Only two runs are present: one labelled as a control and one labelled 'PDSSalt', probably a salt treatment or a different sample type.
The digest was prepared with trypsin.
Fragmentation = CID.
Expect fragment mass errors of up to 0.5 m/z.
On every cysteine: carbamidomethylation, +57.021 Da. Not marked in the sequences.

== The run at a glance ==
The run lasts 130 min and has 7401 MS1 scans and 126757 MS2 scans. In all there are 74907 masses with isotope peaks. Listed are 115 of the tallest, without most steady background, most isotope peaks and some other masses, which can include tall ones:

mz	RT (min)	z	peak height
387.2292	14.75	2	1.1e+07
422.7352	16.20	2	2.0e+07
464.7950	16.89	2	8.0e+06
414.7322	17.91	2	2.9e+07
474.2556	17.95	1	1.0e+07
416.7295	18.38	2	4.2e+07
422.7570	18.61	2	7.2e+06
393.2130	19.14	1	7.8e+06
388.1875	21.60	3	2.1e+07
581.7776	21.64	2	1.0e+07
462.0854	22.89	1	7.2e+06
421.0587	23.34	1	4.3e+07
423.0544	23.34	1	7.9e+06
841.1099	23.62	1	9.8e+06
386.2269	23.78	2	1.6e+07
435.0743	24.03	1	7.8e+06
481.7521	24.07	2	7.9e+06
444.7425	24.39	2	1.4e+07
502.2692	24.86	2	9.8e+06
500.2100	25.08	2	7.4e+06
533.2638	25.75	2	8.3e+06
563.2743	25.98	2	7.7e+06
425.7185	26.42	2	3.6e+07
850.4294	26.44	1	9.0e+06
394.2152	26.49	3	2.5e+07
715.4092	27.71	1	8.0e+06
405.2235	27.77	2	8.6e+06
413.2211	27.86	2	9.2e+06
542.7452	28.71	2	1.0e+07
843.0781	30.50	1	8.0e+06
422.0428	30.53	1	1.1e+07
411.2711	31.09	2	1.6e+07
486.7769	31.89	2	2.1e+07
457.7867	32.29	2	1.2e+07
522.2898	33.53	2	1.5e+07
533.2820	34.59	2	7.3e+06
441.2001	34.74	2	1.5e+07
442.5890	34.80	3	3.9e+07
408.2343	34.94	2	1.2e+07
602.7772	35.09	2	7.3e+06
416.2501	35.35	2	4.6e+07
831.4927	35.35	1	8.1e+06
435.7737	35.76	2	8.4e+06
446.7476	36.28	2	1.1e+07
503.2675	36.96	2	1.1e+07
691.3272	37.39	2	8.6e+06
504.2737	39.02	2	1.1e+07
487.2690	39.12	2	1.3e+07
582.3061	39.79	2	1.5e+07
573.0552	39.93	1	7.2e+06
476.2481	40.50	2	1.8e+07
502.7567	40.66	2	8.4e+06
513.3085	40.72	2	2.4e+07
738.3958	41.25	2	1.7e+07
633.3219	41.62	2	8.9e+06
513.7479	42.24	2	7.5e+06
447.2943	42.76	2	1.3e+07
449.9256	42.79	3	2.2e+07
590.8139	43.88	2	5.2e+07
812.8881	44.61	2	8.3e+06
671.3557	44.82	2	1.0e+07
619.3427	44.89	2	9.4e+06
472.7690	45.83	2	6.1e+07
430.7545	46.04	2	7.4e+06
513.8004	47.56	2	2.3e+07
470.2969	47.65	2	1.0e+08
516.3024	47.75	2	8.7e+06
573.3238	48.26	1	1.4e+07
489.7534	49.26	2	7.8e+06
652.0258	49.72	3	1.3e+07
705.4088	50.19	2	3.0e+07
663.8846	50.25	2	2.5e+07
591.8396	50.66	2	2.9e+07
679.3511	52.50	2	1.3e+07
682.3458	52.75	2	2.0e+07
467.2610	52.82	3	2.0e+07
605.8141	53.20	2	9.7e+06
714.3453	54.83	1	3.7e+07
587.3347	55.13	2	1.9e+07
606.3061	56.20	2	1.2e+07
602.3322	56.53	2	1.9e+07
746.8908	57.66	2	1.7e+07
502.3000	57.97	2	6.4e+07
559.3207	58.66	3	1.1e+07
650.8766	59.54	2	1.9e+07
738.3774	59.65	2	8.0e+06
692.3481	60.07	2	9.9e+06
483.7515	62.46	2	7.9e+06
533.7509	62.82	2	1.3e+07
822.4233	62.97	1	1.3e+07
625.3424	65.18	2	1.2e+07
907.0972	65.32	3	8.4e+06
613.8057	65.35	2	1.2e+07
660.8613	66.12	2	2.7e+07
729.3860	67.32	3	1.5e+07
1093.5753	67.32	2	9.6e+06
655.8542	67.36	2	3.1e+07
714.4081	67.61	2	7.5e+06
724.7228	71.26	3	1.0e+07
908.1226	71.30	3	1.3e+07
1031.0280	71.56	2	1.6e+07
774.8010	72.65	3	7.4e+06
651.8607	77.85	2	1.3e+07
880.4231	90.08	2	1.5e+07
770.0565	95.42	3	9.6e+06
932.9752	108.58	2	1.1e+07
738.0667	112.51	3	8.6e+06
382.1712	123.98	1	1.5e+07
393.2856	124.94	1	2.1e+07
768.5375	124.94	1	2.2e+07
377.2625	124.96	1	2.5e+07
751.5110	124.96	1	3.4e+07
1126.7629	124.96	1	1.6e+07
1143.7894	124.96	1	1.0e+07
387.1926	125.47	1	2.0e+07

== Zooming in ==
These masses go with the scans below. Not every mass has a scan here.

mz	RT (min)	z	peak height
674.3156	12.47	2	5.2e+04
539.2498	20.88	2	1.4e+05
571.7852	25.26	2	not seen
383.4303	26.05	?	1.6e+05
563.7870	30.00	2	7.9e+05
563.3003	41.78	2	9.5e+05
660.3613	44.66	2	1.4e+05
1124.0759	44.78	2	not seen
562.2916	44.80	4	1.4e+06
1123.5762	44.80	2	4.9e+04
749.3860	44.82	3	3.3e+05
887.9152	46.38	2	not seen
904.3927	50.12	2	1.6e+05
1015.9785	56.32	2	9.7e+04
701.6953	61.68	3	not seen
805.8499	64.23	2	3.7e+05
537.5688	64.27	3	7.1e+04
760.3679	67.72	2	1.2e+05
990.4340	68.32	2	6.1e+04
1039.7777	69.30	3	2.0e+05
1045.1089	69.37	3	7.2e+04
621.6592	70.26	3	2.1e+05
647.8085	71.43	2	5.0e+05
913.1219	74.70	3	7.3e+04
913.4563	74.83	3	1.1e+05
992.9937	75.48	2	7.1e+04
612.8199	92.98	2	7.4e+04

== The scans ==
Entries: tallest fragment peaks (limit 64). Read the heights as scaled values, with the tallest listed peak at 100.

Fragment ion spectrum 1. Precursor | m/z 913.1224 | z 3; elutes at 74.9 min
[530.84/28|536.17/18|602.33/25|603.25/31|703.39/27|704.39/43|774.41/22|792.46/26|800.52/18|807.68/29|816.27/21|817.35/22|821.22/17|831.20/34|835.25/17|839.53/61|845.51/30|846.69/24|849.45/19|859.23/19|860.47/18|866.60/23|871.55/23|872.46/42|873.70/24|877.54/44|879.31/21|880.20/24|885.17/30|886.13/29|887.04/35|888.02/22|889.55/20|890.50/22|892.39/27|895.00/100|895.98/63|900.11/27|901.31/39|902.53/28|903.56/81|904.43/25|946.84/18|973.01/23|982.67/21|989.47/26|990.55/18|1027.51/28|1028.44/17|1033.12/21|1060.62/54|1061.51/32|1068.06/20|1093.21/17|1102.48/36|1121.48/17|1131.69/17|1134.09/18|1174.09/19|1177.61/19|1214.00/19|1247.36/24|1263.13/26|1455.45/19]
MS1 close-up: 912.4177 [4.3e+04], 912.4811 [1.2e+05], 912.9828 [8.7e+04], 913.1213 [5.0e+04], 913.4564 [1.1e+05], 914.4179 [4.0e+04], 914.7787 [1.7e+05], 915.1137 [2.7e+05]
Suggested sequence: VIVYEGLASIDCTANAPQSLVSGMNK (confidence 90%)
Annotation: y_17^2+ (903.56); b_16^2+ (839.53); y_10 (1060.62); y_10 isotope (1061.51); b_8 (845.51); y_10^2+ (530.84); b_10-18 (1027.51); y_24^2+ (1263.13); b_7 (774.41); y_8-18 or a_8 (817.35); y_19^2+ (982.67); y_23^2+ (1214.00); b_23^2+ (1174.09); y_5 (536.17); y_18^2+ (946.84); y_11 (1131.69); b_10-18 isotope (1028.44); y_8 (835.25)

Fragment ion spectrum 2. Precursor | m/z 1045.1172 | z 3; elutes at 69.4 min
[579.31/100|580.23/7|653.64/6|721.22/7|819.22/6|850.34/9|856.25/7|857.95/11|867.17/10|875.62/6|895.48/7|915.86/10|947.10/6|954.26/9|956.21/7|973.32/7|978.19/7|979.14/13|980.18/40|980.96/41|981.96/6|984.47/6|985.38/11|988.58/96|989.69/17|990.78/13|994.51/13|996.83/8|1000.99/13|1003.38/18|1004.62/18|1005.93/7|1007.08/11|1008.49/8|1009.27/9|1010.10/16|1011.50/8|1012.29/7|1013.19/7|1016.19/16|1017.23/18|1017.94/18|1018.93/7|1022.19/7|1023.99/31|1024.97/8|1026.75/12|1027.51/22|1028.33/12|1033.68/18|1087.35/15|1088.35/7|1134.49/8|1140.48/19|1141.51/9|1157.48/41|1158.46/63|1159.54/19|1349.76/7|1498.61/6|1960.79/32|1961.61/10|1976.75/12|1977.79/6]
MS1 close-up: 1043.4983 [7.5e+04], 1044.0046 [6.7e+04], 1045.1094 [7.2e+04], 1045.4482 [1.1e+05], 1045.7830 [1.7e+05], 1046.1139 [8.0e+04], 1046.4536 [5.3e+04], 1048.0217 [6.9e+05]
Suggested sequence: LGLSIDEDDEAPENDTDM[Oxidation]PPLEDDAGESK (confidence 90%)
Annotation: y_11^2+ (579.31); y_18^2+ (988.58); b_11 (1158.46); y_11 (1157.48); b_18-18^2+ (980.18); y_19^2+ (1023.99); b_11 isotope (1159.54); b_11-18 or y_11-17 (1140.48); b_10 (1087.35); b_18 (1976.75); b_16^2+ (857.95); b_17^2+ (915.86); y_8 (850.34); y_7 (721.22); b_18 isotope (1977.79); y_16^2+ (875.62); b_14 (1498.61)

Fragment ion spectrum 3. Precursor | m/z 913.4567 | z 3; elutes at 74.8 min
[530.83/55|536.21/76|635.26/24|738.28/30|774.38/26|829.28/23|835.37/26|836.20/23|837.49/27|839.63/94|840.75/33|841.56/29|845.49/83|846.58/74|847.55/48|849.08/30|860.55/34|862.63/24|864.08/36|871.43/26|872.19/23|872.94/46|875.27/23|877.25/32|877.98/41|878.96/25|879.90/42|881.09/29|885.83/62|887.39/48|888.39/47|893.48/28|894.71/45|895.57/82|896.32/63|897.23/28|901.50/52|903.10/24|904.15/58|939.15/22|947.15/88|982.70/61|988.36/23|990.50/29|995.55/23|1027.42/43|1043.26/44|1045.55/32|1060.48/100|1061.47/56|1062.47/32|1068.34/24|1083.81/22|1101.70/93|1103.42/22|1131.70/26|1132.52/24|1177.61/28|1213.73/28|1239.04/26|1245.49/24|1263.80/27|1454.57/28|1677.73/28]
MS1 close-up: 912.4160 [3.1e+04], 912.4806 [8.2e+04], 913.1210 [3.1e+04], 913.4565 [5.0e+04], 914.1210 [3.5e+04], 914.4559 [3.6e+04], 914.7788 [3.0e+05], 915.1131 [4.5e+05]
Suggested sequence: VIVYEGLASIDCTANAPQSLVSGMNK via the M+1 peak (confidence 90%)
Annotation: y_10 (1060.48); b_16^2+ (839.63); b_21^2+ (1101.70); y_18^2+ (947.15); b_8 (845.49); y_5 (536.21); y_19^2+ (982.70); y_10 isotope (1061.47); y_10^2+ (530.83); b_20-18^2+ (1043.26); b_10 (1045.55); y_23^2+ (1213.73); b_16 (1677.73); y_11 (1131.70); b_7 (774.38); y_8 (835.37); b_24^2+ (1239.04); y_6 (635.26); y_12 (1245.49); b_19^2+ (995.55)

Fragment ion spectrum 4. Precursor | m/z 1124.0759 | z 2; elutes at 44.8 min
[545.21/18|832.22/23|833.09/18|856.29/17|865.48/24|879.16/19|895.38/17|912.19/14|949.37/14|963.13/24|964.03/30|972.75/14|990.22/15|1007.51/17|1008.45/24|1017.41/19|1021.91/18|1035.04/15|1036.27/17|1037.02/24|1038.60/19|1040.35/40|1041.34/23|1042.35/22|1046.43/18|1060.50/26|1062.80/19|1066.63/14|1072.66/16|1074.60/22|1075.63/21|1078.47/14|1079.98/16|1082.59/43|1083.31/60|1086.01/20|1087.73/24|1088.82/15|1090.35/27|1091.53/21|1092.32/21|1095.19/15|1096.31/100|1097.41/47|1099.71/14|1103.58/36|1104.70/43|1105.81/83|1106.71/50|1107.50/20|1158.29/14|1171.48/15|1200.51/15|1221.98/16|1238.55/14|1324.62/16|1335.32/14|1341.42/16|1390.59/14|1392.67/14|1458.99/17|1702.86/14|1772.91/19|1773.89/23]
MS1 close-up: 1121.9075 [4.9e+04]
Suggested sequence: YASPVPAHVDHTAILEAPETK via the M+1 peak (confidence 30%); else PQLLKYYQGAIDNM[Oxidation]YKSAK (confidence 10%); else something unlisted (confidence 60%)
Annotation for the first candidate: y_18^2+ (963.13); b_17 isotope (1773.89); b_17 (1772.91); y_5 (545.21); y_12 (1324.62); y_10 (1072.66)

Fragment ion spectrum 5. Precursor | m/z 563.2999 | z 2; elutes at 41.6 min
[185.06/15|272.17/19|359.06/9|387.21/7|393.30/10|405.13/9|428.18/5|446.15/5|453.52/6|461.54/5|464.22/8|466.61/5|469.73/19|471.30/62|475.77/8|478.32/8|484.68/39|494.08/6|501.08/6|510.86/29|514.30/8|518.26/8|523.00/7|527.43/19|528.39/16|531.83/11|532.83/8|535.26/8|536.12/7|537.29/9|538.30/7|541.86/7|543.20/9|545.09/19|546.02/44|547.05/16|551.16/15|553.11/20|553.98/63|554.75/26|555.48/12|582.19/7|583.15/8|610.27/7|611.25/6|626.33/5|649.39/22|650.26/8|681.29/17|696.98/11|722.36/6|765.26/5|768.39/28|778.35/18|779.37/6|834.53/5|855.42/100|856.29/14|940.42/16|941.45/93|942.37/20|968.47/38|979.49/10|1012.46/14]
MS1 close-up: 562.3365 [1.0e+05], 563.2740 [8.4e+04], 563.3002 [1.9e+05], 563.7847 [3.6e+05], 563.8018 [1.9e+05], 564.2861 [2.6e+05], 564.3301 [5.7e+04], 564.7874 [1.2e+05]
Suggested sequence: IAYENAAFVK (confidence 99%)
Annotation: y_8 (941.45); prec-18^2+ (553.98); y_8^2+ (471.30); y_6 (649.39); y_8 isotope (942.37); y_7 (778.35); b_2 (185.06); y_9 (1012.46); b_9 (979.49); y_3 (393.30); y_5 (535.26); y_6 isotope (650.26); y_4 (464.22); y_5-17 (518.26); y_7 isotope (779.37); y_4-18 (446.15)

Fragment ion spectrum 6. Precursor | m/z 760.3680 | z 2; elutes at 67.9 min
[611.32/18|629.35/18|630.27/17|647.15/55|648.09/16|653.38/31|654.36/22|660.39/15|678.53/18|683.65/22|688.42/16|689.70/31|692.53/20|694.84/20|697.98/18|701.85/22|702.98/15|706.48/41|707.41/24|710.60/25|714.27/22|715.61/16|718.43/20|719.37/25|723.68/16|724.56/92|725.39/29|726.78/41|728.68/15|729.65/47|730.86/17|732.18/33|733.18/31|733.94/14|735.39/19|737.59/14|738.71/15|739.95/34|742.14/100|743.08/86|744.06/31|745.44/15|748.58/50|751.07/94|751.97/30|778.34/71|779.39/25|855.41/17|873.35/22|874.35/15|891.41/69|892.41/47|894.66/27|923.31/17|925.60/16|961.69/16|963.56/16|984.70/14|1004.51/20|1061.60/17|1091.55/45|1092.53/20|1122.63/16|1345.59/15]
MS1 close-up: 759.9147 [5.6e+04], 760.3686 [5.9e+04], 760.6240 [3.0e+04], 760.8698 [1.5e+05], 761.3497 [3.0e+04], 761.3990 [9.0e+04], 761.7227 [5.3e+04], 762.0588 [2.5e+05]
Suggested sequence: EAEVSLLMDEVER (confidence 99%)
Annotation: prec-18^2+ (751.07); y_6 (778.34); y_7 (891.41); y_5 (647.15); y_7 isotope (892.41); y_9 (1091.55); y_6 isotope (779.39); b_8 (873.35); y_9 isotope (1092.53); y_8 (1004.51); b_6-18 (611.32); b_6 (629.35); b_8-18 (855.41); y_5 isotope (648.09); y_11^2+ (660.39); b_12 (1345.59)

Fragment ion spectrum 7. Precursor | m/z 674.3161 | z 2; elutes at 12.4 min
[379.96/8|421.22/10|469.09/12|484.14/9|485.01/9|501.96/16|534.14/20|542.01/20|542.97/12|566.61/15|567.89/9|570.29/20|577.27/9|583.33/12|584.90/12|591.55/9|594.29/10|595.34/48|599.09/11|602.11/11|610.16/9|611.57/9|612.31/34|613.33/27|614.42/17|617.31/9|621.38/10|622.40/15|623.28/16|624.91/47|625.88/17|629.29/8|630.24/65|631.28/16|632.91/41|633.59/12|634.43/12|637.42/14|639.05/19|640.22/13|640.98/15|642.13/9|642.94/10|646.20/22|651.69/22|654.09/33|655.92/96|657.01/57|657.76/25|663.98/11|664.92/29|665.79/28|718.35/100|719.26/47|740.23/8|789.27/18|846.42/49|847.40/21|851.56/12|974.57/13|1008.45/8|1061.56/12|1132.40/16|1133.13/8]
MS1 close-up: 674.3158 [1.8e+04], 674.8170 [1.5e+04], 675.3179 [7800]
Suggested sequence: SQASQGAPSSSNAR (confidence 99%)
Annotation: y_7 (718.35); b_7 (630.24); y_9 (846.42); y_7 isotope (719.26); b_7-18 (612.31); y_9 isotope (847.40); y_5 (534.14); y_8 (789.27); y_12 (1132.40); b_7 isotope (631.28); y_10 (974.57); y_11 (1061.56); y_6 (621.38); b_5-18 (484.14)

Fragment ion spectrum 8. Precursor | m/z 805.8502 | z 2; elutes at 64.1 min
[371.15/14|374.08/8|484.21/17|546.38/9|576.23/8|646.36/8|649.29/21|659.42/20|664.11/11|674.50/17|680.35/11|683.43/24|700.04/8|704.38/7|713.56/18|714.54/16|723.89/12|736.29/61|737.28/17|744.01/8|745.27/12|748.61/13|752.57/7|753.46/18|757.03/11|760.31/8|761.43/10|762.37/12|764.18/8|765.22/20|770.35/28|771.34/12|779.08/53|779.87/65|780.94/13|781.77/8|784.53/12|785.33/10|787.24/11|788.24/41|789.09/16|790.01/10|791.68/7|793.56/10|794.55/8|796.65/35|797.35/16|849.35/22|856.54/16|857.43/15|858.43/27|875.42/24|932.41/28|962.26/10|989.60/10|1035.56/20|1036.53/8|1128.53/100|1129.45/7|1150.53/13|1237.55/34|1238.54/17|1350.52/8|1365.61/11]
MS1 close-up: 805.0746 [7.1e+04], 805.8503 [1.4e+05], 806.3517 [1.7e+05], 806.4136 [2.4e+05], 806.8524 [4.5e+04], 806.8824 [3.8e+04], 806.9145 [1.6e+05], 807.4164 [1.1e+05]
Suggested sequence: NMQSDWLSCLDNK (confidence 99%)
Annotation: y_6 (736.29); prec-18^2+ (796.65); y_10 (1237.55); b_7-17 (858.43); b_7 (875.42); y_11^2+ (683.43); y_7 (849.35); y_5 (649.29); y_8 (1035.56); y_10 isotope (1238.54); y_6 isotope (737.28); y_9 (1150.53); b_6 (762.37); b_6-17 (745.27); y_11 (1365.61); b_8 (962.26); b_11 (1350.52); b_3 (374.08); y_8 isotope (1036.53); b_5 (576.23)

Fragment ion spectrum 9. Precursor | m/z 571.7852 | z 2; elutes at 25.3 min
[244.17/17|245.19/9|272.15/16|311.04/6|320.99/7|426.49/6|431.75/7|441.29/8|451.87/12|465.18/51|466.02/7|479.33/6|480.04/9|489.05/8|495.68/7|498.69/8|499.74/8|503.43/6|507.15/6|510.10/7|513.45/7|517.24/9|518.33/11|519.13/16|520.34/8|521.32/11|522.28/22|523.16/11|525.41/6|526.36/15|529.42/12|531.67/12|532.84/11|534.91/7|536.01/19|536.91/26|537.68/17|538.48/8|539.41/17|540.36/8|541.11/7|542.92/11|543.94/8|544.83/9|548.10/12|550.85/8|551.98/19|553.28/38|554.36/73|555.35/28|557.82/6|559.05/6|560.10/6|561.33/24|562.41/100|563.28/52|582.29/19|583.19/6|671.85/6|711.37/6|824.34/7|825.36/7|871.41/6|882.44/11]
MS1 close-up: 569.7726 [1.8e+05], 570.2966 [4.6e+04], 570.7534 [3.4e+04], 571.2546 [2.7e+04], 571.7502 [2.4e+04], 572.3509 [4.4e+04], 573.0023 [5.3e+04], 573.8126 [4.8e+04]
Suggested sequence: M[Oxidation]LGNEPVNPR (confidence 99%)
Annotation: prec-18^2+ (562.41); b_5 (561.33); y_5 (582.29); y_2 (272.15); y_8 (882.44); y_6 (711.37); b_8 (871.41); y_5 isotope (583.19)

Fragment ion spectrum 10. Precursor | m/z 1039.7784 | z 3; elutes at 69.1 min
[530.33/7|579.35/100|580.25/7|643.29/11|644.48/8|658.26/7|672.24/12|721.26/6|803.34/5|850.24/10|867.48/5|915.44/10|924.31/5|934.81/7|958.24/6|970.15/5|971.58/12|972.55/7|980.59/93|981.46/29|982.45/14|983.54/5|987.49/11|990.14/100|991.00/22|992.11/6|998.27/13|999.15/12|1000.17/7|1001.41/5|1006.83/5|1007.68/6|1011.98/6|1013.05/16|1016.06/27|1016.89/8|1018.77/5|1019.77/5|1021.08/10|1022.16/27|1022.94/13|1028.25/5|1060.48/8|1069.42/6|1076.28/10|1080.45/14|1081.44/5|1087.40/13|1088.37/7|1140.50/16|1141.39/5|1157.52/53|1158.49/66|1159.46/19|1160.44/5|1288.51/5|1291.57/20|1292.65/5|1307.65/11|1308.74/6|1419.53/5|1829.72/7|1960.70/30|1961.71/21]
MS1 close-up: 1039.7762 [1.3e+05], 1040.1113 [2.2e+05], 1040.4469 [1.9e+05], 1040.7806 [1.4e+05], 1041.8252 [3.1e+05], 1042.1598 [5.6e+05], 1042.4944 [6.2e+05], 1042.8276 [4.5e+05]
Relative to scan 2, this peptide measures about 16.02 Da lighter. Recurring here: scan 2's b_10, b_11, b_17^2+, y_7, y_8, y_11 and y_11^2+. Moved by the same mass, divided by the ion's charge: that scan's b_18 to 1960.70, y_16^2+ to 867.48, y_18^2+ to 980.59, y_19^2+ to 1016.06.
Suggested sequence: LGLSIDEDDEAPENDTDMPPLEDDAGESK (confidence 90%)
Annotation: y_11^2+ (579.35); y_18^2+ (980.59); b_11 (1158.49); y_11 (1157.52); b_18 (1960.70); y_19^2+ (1016.06); b_18 isotope (1961.71); b_11 isotope (1159.46); b_11-18 or y_11-17 (1140.50); y_20^2+ (1080.45); b_10 (1087.40); y_8 (850.24); b_17^2+ (915.44); y_10 (1060.48); b_10 isotope (1088.37); b_17 (1829.72); b_9 (958.24); y_7 (721.26); y_19-18^2+ (1006.83); y_16^2+ (867.48); y_12 (1288.51)

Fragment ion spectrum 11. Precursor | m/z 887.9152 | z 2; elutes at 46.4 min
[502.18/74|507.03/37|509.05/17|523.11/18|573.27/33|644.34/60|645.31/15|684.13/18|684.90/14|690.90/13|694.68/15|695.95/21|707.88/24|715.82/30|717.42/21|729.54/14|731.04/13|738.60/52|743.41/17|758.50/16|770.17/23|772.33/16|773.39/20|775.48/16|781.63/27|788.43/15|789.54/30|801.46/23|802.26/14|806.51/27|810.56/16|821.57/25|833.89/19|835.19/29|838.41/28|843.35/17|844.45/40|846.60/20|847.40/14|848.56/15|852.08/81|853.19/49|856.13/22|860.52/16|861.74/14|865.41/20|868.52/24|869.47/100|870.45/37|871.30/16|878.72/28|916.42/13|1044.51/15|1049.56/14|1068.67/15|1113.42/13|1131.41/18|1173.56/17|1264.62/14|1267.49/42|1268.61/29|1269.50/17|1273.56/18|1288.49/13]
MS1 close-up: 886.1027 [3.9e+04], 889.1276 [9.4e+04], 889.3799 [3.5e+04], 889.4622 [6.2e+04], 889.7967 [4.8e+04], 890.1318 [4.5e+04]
Suggested sequence: APNFGDEEATVAAPTER (confidence 99%)
Annotation: y_4 (502.18); y_6 (644.34); y_8 (844.45); y_5 (573.27); b_11 (1131.41); b_13 (1273.56); b_8-17 or y_16-18^2+ (843.35); y_7 (743.41); y_11 (1173.56); b_8 (860.52); y_10 (1044.51); y_6 isotope (645.31); b_11-18 (1113.42); y_12 (1288.49)

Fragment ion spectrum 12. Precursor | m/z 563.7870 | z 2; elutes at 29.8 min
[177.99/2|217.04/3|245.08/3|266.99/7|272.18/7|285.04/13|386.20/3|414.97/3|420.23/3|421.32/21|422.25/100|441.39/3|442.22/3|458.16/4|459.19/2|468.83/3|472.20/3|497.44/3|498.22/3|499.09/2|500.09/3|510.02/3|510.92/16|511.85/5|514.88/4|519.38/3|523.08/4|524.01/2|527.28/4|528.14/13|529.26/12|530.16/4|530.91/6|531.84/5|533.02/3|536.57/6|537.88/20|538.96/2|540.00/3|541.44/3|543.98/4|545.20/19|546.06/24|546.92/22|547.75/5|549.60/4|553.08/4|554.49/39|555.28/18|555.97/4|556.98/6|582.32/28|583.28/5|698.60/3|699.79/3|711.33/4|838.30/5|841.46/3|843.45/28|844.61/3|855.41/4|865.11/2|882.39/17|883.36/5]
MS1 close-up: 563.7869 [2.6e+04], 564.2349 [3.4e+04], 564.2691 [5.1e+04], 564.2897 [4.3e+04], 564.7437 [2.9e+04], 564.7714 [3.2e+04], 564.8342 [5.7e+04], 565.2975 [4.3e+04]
Compared with scan 9, the neutral mass is about 16.00 Da lighter. Recurring here: that scan's y_2, y_5, y_6 and y_8. Moved by the same mass: scan 9's b_5 to 545.20, b_8 to 855.41.
Suggested sequence: MLGNEPVNPR (confidence 99%)
Annotation: prec-18^2+ (554.49); y_5 (582.32); b_5 (545.20); y_8 (882.39); b_5-17 (528.14); y_2 (272.18); b_8-17 (838.30); y_5 isotope (583.28); y_8 isotope (883.36); b_5-18 (527.28); b_8 (855.41); y_6 (711.33); a_2 (217.04); y_3 (386.20); b_2 (245.08)

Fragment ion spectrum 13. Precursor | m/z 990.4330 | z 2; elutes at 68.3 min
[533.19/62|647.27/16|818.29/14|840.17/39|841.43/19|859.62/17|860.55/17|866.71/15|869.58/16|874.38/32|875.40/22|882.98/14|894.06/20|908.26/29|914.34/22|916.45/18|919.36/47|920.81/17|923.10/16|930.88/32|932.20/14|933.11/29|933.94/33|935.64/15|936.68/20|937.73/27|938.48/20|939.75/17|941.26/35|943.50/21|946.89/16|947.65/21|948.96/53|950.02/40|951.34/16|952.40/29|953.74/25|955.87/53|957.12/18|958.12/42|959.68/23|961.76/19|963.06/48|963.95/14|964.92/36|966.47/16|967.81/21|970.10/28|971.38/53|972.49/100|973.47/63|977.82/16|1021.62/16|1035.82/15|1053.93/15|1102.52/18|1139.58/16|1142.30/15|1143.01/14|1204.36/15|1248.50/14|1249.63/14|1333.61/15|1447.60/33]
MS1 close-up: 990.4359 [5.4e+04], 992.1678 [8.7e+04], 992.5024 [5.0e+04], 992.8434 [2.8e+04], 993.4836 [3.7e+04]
Suggested sequence: LEEDEDFLDNLNPCTR (confidence 90%)
Annotation: y_4 (533.19); b_12 (1447.60); y_15^2+ (933.94); y_7 (874.38); y_7 isotope (875.40); y_9 (1102.52); y_5 (647.27); y_14^2+ (869.58); b_11 (1333.61)

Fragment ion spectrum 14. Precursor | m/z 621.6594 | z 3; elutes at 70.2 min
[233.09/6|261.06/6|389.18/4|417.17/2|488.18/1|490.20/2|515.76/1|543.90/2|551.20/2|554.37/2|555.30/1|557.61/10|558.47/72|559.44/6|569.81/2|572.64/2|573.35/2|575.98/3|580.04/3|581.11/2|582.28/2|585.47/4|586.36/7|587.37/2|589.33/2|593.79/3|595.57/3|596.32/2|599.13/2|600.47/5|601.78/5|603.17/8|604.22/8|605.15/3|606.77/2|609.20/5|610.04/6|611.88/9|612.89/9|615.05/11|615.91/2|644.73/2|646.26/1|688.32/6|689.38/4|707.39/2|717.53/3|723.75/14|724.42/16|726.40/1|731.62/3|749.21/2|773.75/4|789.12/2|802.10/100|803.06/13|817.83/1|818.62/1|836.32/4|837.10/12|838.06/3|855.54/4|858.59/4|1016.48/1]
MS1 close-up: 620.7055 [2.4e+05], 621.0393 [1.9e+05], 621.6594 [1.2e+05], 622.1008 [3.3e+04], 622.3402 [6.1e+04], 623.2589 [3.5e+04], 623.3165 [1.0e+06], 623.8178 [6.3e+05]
Suggested sequence: FLGVASAVDAVEYLHSGK (confidence 90%)
Annotation: y_16^2+ (802.10); y_14^2+ (723.75); a_2 (233.09); b_2 (261.06); y_13^2+ (688.32); y_17^2+ (858.59)

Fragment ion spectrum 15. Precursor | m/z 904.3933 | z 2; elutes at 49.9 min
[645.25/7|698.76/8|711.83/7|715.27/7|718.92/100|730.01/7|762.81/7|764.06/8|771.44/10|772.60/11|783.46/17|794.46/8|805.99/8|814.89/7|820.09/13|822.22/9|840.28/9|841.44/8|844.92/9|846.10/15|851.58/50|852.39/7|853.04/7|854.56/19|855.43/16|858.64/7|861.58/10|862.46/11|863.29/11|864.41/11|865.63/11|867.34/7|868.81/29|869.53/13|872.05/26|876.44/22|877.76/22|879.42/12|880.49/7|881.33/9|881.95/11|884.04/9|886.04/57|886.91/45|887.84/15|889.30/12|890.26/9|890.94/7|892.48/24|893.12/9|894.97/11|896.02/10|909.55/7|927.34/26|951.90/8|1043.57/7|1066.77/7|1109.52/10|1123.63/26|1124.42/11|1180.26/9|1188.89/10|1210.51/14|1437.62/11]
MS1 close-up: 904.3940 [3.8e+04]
Suggested sequence: ELEPESPVSQCDFDR (confidence 99%)
Annotation: y_12^2+ (718.92); y_7 (927.34); y_9 (1123.63); y_13^2+ (783.46); y_10 (1210.51); y_6 (840.28); y_6-18 (822.22); b_8 (881.33)

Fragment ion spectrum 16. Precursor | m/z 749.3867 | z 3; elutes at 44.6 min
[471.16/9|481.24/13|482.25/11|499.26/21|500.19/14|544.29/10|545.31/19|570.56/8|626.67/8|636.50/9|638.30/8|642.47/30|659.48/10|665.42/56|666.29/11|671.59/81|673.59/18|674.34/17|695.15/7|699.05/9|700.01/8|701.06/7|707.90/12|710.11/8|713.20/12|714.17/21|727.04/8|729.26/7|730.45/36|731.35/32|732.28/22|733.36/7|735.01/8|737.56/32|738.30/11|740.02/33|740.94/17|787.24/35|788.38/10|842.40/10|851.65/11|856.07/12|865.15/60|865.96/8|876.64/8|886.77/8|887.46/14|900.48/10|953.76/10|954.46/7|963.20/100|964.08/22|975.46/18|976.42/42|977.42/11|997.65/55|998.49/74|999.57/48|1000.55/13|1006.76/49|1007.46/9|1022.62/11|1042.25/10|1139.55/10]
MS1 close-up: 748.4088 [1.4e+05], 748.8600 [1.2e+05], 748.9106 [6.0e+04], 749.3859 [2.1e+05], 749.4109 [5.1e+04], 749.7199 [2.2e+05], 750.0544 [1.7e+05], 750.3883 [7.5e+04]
Suggested sequence: YASPVPAHVDHTAILEAPETK (confidence 99%)
Annotation: y_18^2+ (963.20); y_19^3+ (671.59); y_16^2+ (865.15); y_19^2+ (1006.76); b_14^2+ (730.45); y_7 or b_15^2+ (787.24); y_18^3+ (642.47); y_5 (545.31); b_16^2+ (851.65); y_8 (900.48); y_20^2+ (1042.25); b_12^2+ (638.30); b_17^2+ (886.77); y_20^3+ (695.15)

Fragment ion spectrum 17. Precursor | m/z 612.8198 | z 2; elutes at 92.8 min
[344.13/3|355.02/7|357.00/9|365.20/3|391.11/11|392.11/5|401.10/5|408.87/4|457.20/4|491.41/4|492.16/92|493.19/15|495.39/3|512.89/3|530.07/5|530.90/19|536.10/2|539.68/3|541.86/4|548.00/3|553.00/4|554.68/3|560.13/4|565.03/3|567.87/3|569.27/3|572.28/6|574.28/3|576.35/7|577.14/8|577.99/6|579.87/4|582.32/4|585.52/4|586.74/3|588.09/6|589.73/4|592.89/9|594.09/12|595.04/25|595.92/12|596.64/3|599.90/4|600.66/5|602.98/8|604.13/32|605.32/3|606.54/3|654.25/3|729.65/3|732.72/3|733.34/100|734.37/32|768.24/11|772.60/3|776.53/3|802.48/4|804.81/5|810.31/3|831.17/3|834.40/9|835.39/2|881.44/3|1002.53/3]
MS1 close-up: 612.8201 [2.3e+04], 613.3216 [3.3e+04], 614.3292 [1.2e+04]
Suggested sequence: MLVLFETPAGF (confidence 98%)
Annotation: b_6 (733.34); y_5 (492.16); b_6 isotope (734.37); y_5 isotope (493.19); y_4 (391.11); y_7 (768.24); b_7 (834.40); b_4 (457.20); y_8 (881.44); b_3 (344.13); b_9 (1002.53); b_7 isotope (835.39)

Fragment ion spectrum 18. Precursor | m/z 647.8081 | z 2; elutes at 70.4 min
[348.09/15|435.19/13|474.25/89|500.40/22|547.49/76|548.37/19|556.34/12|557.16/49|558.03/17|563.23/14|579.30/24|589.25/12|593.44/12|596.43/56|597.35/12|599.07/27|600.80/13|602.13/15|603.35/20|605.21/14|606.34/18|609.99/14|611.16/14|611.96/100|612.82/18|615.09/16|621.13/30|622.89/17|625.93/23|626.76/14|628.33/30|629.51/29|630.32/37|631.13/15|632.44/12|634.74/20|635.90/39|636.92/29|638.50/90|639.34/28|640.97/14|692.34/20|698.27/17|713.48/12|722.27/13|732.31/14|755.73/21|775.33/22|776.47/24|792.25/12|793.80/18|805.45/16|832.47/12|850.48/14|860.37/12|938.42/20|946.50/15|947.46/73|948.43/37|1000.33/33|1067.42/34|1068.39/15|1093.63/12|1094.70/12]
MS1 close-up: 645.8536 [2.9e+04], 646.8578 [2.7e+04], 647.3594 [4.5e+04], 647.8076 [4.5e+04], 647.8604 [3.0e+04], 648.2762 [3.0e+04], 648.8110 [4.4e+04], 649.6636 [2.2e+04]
Suggested sequence: NLEDMEQLFR (confidence 55%); else something unlisted (confidence 45%)
Annotation: prec-18^2+ (638.50); y_8 (1067.42); y_7 (938.42); b_5 (603.35); y_5 (692.34); y_6-18 (805.45); y_8 isotope (1068.39); y_4 (563.23); b_6 (732.31); y_3 (435.19); b_7 (860.37)

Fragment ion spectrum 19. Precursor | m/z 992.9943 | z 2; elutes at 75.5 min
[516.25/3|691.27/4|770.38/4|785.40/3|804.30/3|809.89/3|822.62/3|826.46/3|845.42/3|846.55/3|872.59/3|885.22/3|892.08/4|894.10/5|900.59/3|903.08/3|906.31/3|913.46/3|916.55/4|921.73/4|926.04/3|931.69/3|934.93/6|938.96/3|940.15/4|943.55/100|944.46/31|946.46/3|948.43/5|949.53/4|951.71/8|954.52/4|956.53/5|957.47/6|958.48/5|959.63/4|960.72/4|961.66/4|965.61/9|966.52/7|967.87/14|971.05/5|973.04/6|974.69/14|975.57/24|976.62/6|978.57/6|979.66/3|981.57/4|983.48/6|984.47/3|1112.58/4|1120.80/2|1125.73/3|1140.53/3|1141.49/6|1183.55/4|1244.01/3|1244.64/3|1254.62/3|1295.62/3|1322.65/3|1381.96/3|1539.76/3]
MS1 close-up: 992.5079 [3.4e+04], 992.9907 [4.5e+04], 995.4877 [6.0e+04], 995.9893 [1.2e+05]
Suggested sequence: AMQDPEIQNILTDPIMR (confidence 90%)
Annotation: y_10-17 (1183.55); y_7 (845.42); b_7 (785.40); y_4 (516.25); b_8 (913.46); y_11-18 (1295.62); y_13 (1539.76); b_10 (1140.53)

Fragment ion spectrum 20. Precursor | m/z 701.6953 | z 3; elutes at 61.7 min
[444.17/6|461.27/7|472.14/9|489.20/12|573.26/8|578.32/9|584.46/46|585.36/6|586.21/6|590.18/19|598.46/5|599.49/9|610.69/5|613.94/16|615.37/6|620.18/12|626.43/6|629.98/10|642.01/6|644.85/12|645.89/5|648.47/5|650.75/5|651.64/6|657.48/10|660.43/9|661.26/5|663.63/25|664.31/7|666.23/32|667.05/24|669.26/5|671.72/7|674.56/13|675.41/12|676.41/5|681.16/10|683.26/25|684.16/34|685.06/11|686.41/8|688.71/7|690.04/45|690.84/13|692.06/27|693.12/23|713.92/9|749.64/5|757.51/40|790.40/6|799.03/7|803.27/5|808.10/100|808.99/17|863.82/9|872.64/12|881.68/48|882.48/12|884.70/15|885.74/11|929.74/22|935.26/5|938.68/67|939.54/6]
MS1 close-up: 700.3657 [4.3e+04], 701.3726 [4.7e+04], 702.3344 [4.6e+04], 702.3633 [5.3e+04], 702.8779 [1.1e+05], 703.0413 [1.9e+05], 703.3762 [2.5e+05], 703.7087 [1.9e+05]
Suggested sequence: GGINFTSTVANTHLDLDTVK (confidence 99%)
Annotation: y_15^2+ (808.10); y_17^2+ (938.68); y_16^2+ (881.68); y_6 (690.04); y_14^2+ (757.51); y_12^2+ or y_18^3+ (663.63); b_6 (590.18); y_11^2+ (613.94); y_6 isotope (690.84); b_5 (489.20); y_13^2+ (713.92); b_5-17 (472.14); y_10^2+ (578.32); y_4-18 (444.17); b_13^2+ (650.75); y_7 (803.27)

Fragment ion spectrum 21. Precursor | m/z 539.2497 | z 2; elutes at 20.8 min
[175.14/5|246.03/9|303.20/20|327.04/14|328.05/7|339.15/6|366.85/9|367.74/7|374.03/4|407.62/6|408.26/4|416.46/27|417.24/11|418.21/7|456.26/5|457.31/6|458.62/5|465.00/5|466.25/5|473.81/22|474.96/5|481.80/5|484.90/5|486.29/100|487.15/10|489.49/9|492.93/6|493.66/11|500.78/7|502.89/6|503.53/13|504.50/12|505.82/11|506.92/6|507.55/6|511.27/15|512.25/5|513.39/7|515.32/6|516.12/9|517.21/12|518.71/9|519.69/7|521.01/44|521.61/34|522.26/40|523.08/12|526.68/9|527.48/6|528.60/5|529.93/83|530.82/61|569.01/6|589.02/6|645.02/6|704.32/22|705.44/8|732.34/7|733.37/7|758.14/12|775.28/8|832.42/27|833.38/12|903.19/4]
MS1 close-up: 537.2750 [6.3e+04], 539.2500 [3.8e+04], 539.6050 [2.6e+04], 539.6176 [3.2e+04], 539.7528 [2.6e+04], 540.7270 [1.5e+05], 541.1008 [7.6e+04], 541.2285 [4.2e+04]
Suggested sequence: MNQCQLGAR (confidence 99%)
Annotation: prec-18^2+ (529.93); y_7 (832.42); y_8^2+ (473.81); y_6 (704.32); y_3 (303.20); b_4-17 (517.21); y_7 isotope (833.38); b_4-18 (516.12); b_2 or y_2 (246.03); y_6 isotope (705.44); b_6 (775.28); y_1 (175.14); b_3 (374.03)

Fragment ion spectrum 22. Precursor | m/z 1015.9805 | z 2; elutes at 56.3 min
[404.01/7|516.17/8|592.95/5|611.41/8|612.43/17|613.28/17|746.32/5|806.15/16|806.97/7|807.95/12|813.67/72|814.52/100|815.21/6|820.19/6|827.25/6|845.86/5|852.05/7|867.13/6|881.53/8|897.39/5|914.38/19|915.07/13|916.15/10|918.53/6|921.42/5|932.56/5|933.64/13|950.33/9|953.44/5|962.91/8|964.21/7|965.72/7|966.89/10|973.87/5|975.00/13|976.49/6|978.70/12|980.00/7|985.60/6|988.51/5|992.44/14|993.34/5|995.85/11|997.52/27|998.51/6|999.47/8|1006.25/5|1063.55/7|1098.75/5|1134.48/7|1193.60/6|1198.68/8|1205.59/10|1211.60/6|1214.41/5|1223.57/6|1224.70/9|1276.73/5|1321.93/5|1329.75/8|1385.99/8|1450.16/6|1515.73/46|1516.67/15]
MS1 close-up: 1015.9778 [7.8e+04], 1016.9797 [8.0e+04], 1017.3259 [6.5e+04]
Suggested sequence: AEDTVPAAAAAAATSVDDAEGK (confidence 99%)
Annotation: y_17 (1515.73); y_17 isotope (1516.67); y_10 (992.44); y_18^2+ (807.95); y_13 (1205.59); b_11-18 (950.33); y_15-18 (1329.75); b_5 (516.17); y_11 (1063.55); y_12 (1134.48); b_14 (1211.60); y_8 (820.19); b_14-18 (1193.60); y_9 (921.42); y_14 (1276.73); y_10 isotope (993.34); b_10 (897.39)

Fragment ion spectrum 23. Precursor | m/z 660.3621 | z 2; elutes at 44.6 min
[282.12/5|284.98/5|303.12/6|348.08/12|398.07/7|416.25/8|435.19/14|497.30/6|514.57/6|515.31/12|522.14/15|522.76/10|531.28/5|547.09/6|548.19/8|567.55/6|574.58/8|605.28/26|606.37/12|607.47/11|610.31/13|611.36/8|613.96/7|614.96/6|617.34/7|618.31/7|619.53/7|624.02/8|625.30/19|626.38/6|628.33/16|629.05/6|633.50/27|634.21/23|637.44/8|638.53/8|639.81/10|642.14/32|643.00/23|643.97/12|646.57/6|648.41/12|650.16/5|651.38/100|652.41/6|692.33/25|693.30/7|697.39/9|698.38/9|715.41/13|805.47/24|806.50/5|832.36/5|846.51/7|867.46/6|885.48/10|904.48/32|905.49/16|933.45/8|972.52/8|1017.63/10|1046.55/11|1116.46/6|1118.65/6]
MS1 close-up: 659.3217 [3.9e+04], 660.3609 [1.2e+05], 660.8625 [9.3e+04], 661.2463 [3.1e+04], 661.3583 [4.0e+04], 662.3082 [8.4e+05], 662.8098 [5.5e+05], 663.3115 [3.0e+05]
Suggested sequence: SNTIVLSGLSGSGK (confidence 99%)
Annotation: prec-18^2+ (651.38); y_10 (904.48); y_7 (605.28); y_8 (692.33); y_9 (805.47); y_10 isotope (905.49); b_6 (628.33); y_5 (435.19); b_6-18 (610.31); b_7 (715.41); y_4 (348.08); b_5 (515.31); y_7 isotope (606.37); b_9 (885.48); y_11 (1017.63); b_7-17 (698.38); b_7-18 (697.39); b_4 (416.25); b_10 (972.52); y_6 (548.19); y_8 isotope (693.30); b_9-18 (867.46); y_12 (1118.65); b_3 (303.12); b_5-18 (497.30); b_12 (1116.46); y_6-17 (531.28); y_9 isotope (806.50)

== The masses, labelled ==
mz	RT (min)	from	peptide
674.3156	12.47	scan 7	SQASQGAPSSSNAR
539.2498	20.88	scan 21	MNQCQLGAR
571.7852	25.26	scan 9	M[Oxidation]LGNEPVNPR
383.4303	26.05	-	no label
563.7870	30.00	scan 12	MLGNEPVNPR
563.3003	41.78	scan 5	IAYENAAFVK
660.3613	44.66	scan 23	SNTIVLSGLSGSGK
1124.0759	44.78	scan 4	YASPVPAHVDHTAILEAPETK via the M+1 peak (only a guess)
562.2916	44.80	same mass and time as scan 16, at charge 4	YASPVPAHVDHTAILEAPETK
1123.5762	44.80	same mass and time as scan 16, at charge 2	YASPVPAHVDHTAILEAPETK
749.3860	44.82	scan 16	YASPVPAHVDHTAILEAPETK
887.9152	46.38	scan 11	APNFGDEEATVAAPTER
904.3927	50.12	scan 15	ELEPESPVSQCDFDR
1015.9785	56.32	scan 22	AEDTVPAAAAAAATSVDDAEGK
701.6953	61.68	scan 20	GGINFTSTVANTHLDLDTVK
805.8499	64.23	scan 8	NMQSDWLSCLDNK
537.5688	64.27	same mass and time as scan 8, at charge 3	NMQSDWLSCLDNK
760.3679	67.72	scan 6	EAEVSLLMDEVER
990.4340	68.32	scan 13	LEEDEDFLDNLNPCTR
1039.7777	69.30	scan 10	LGLSIDEDDEAPENDTDMPPLEDDAGESK
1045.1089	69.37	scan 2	LGLSIDEDDEAPENDTDM[Oxidation]PPLEDDAGESK
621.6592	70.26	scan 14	FLGVASAVDAVEYLHSGK
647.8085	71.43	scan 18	NLEDMEQLFR (uncertain)
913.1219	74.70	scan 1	VIVYEGLASIDCTANAPQSLVSGMNK
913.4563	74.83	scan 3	VIVYEGLASIDCTANAPQSLVSGMNK via the M+1 peak
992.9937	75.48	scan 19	AMQDPEIQNILTDPIMR
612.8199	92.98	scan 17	MLVLFETPAGF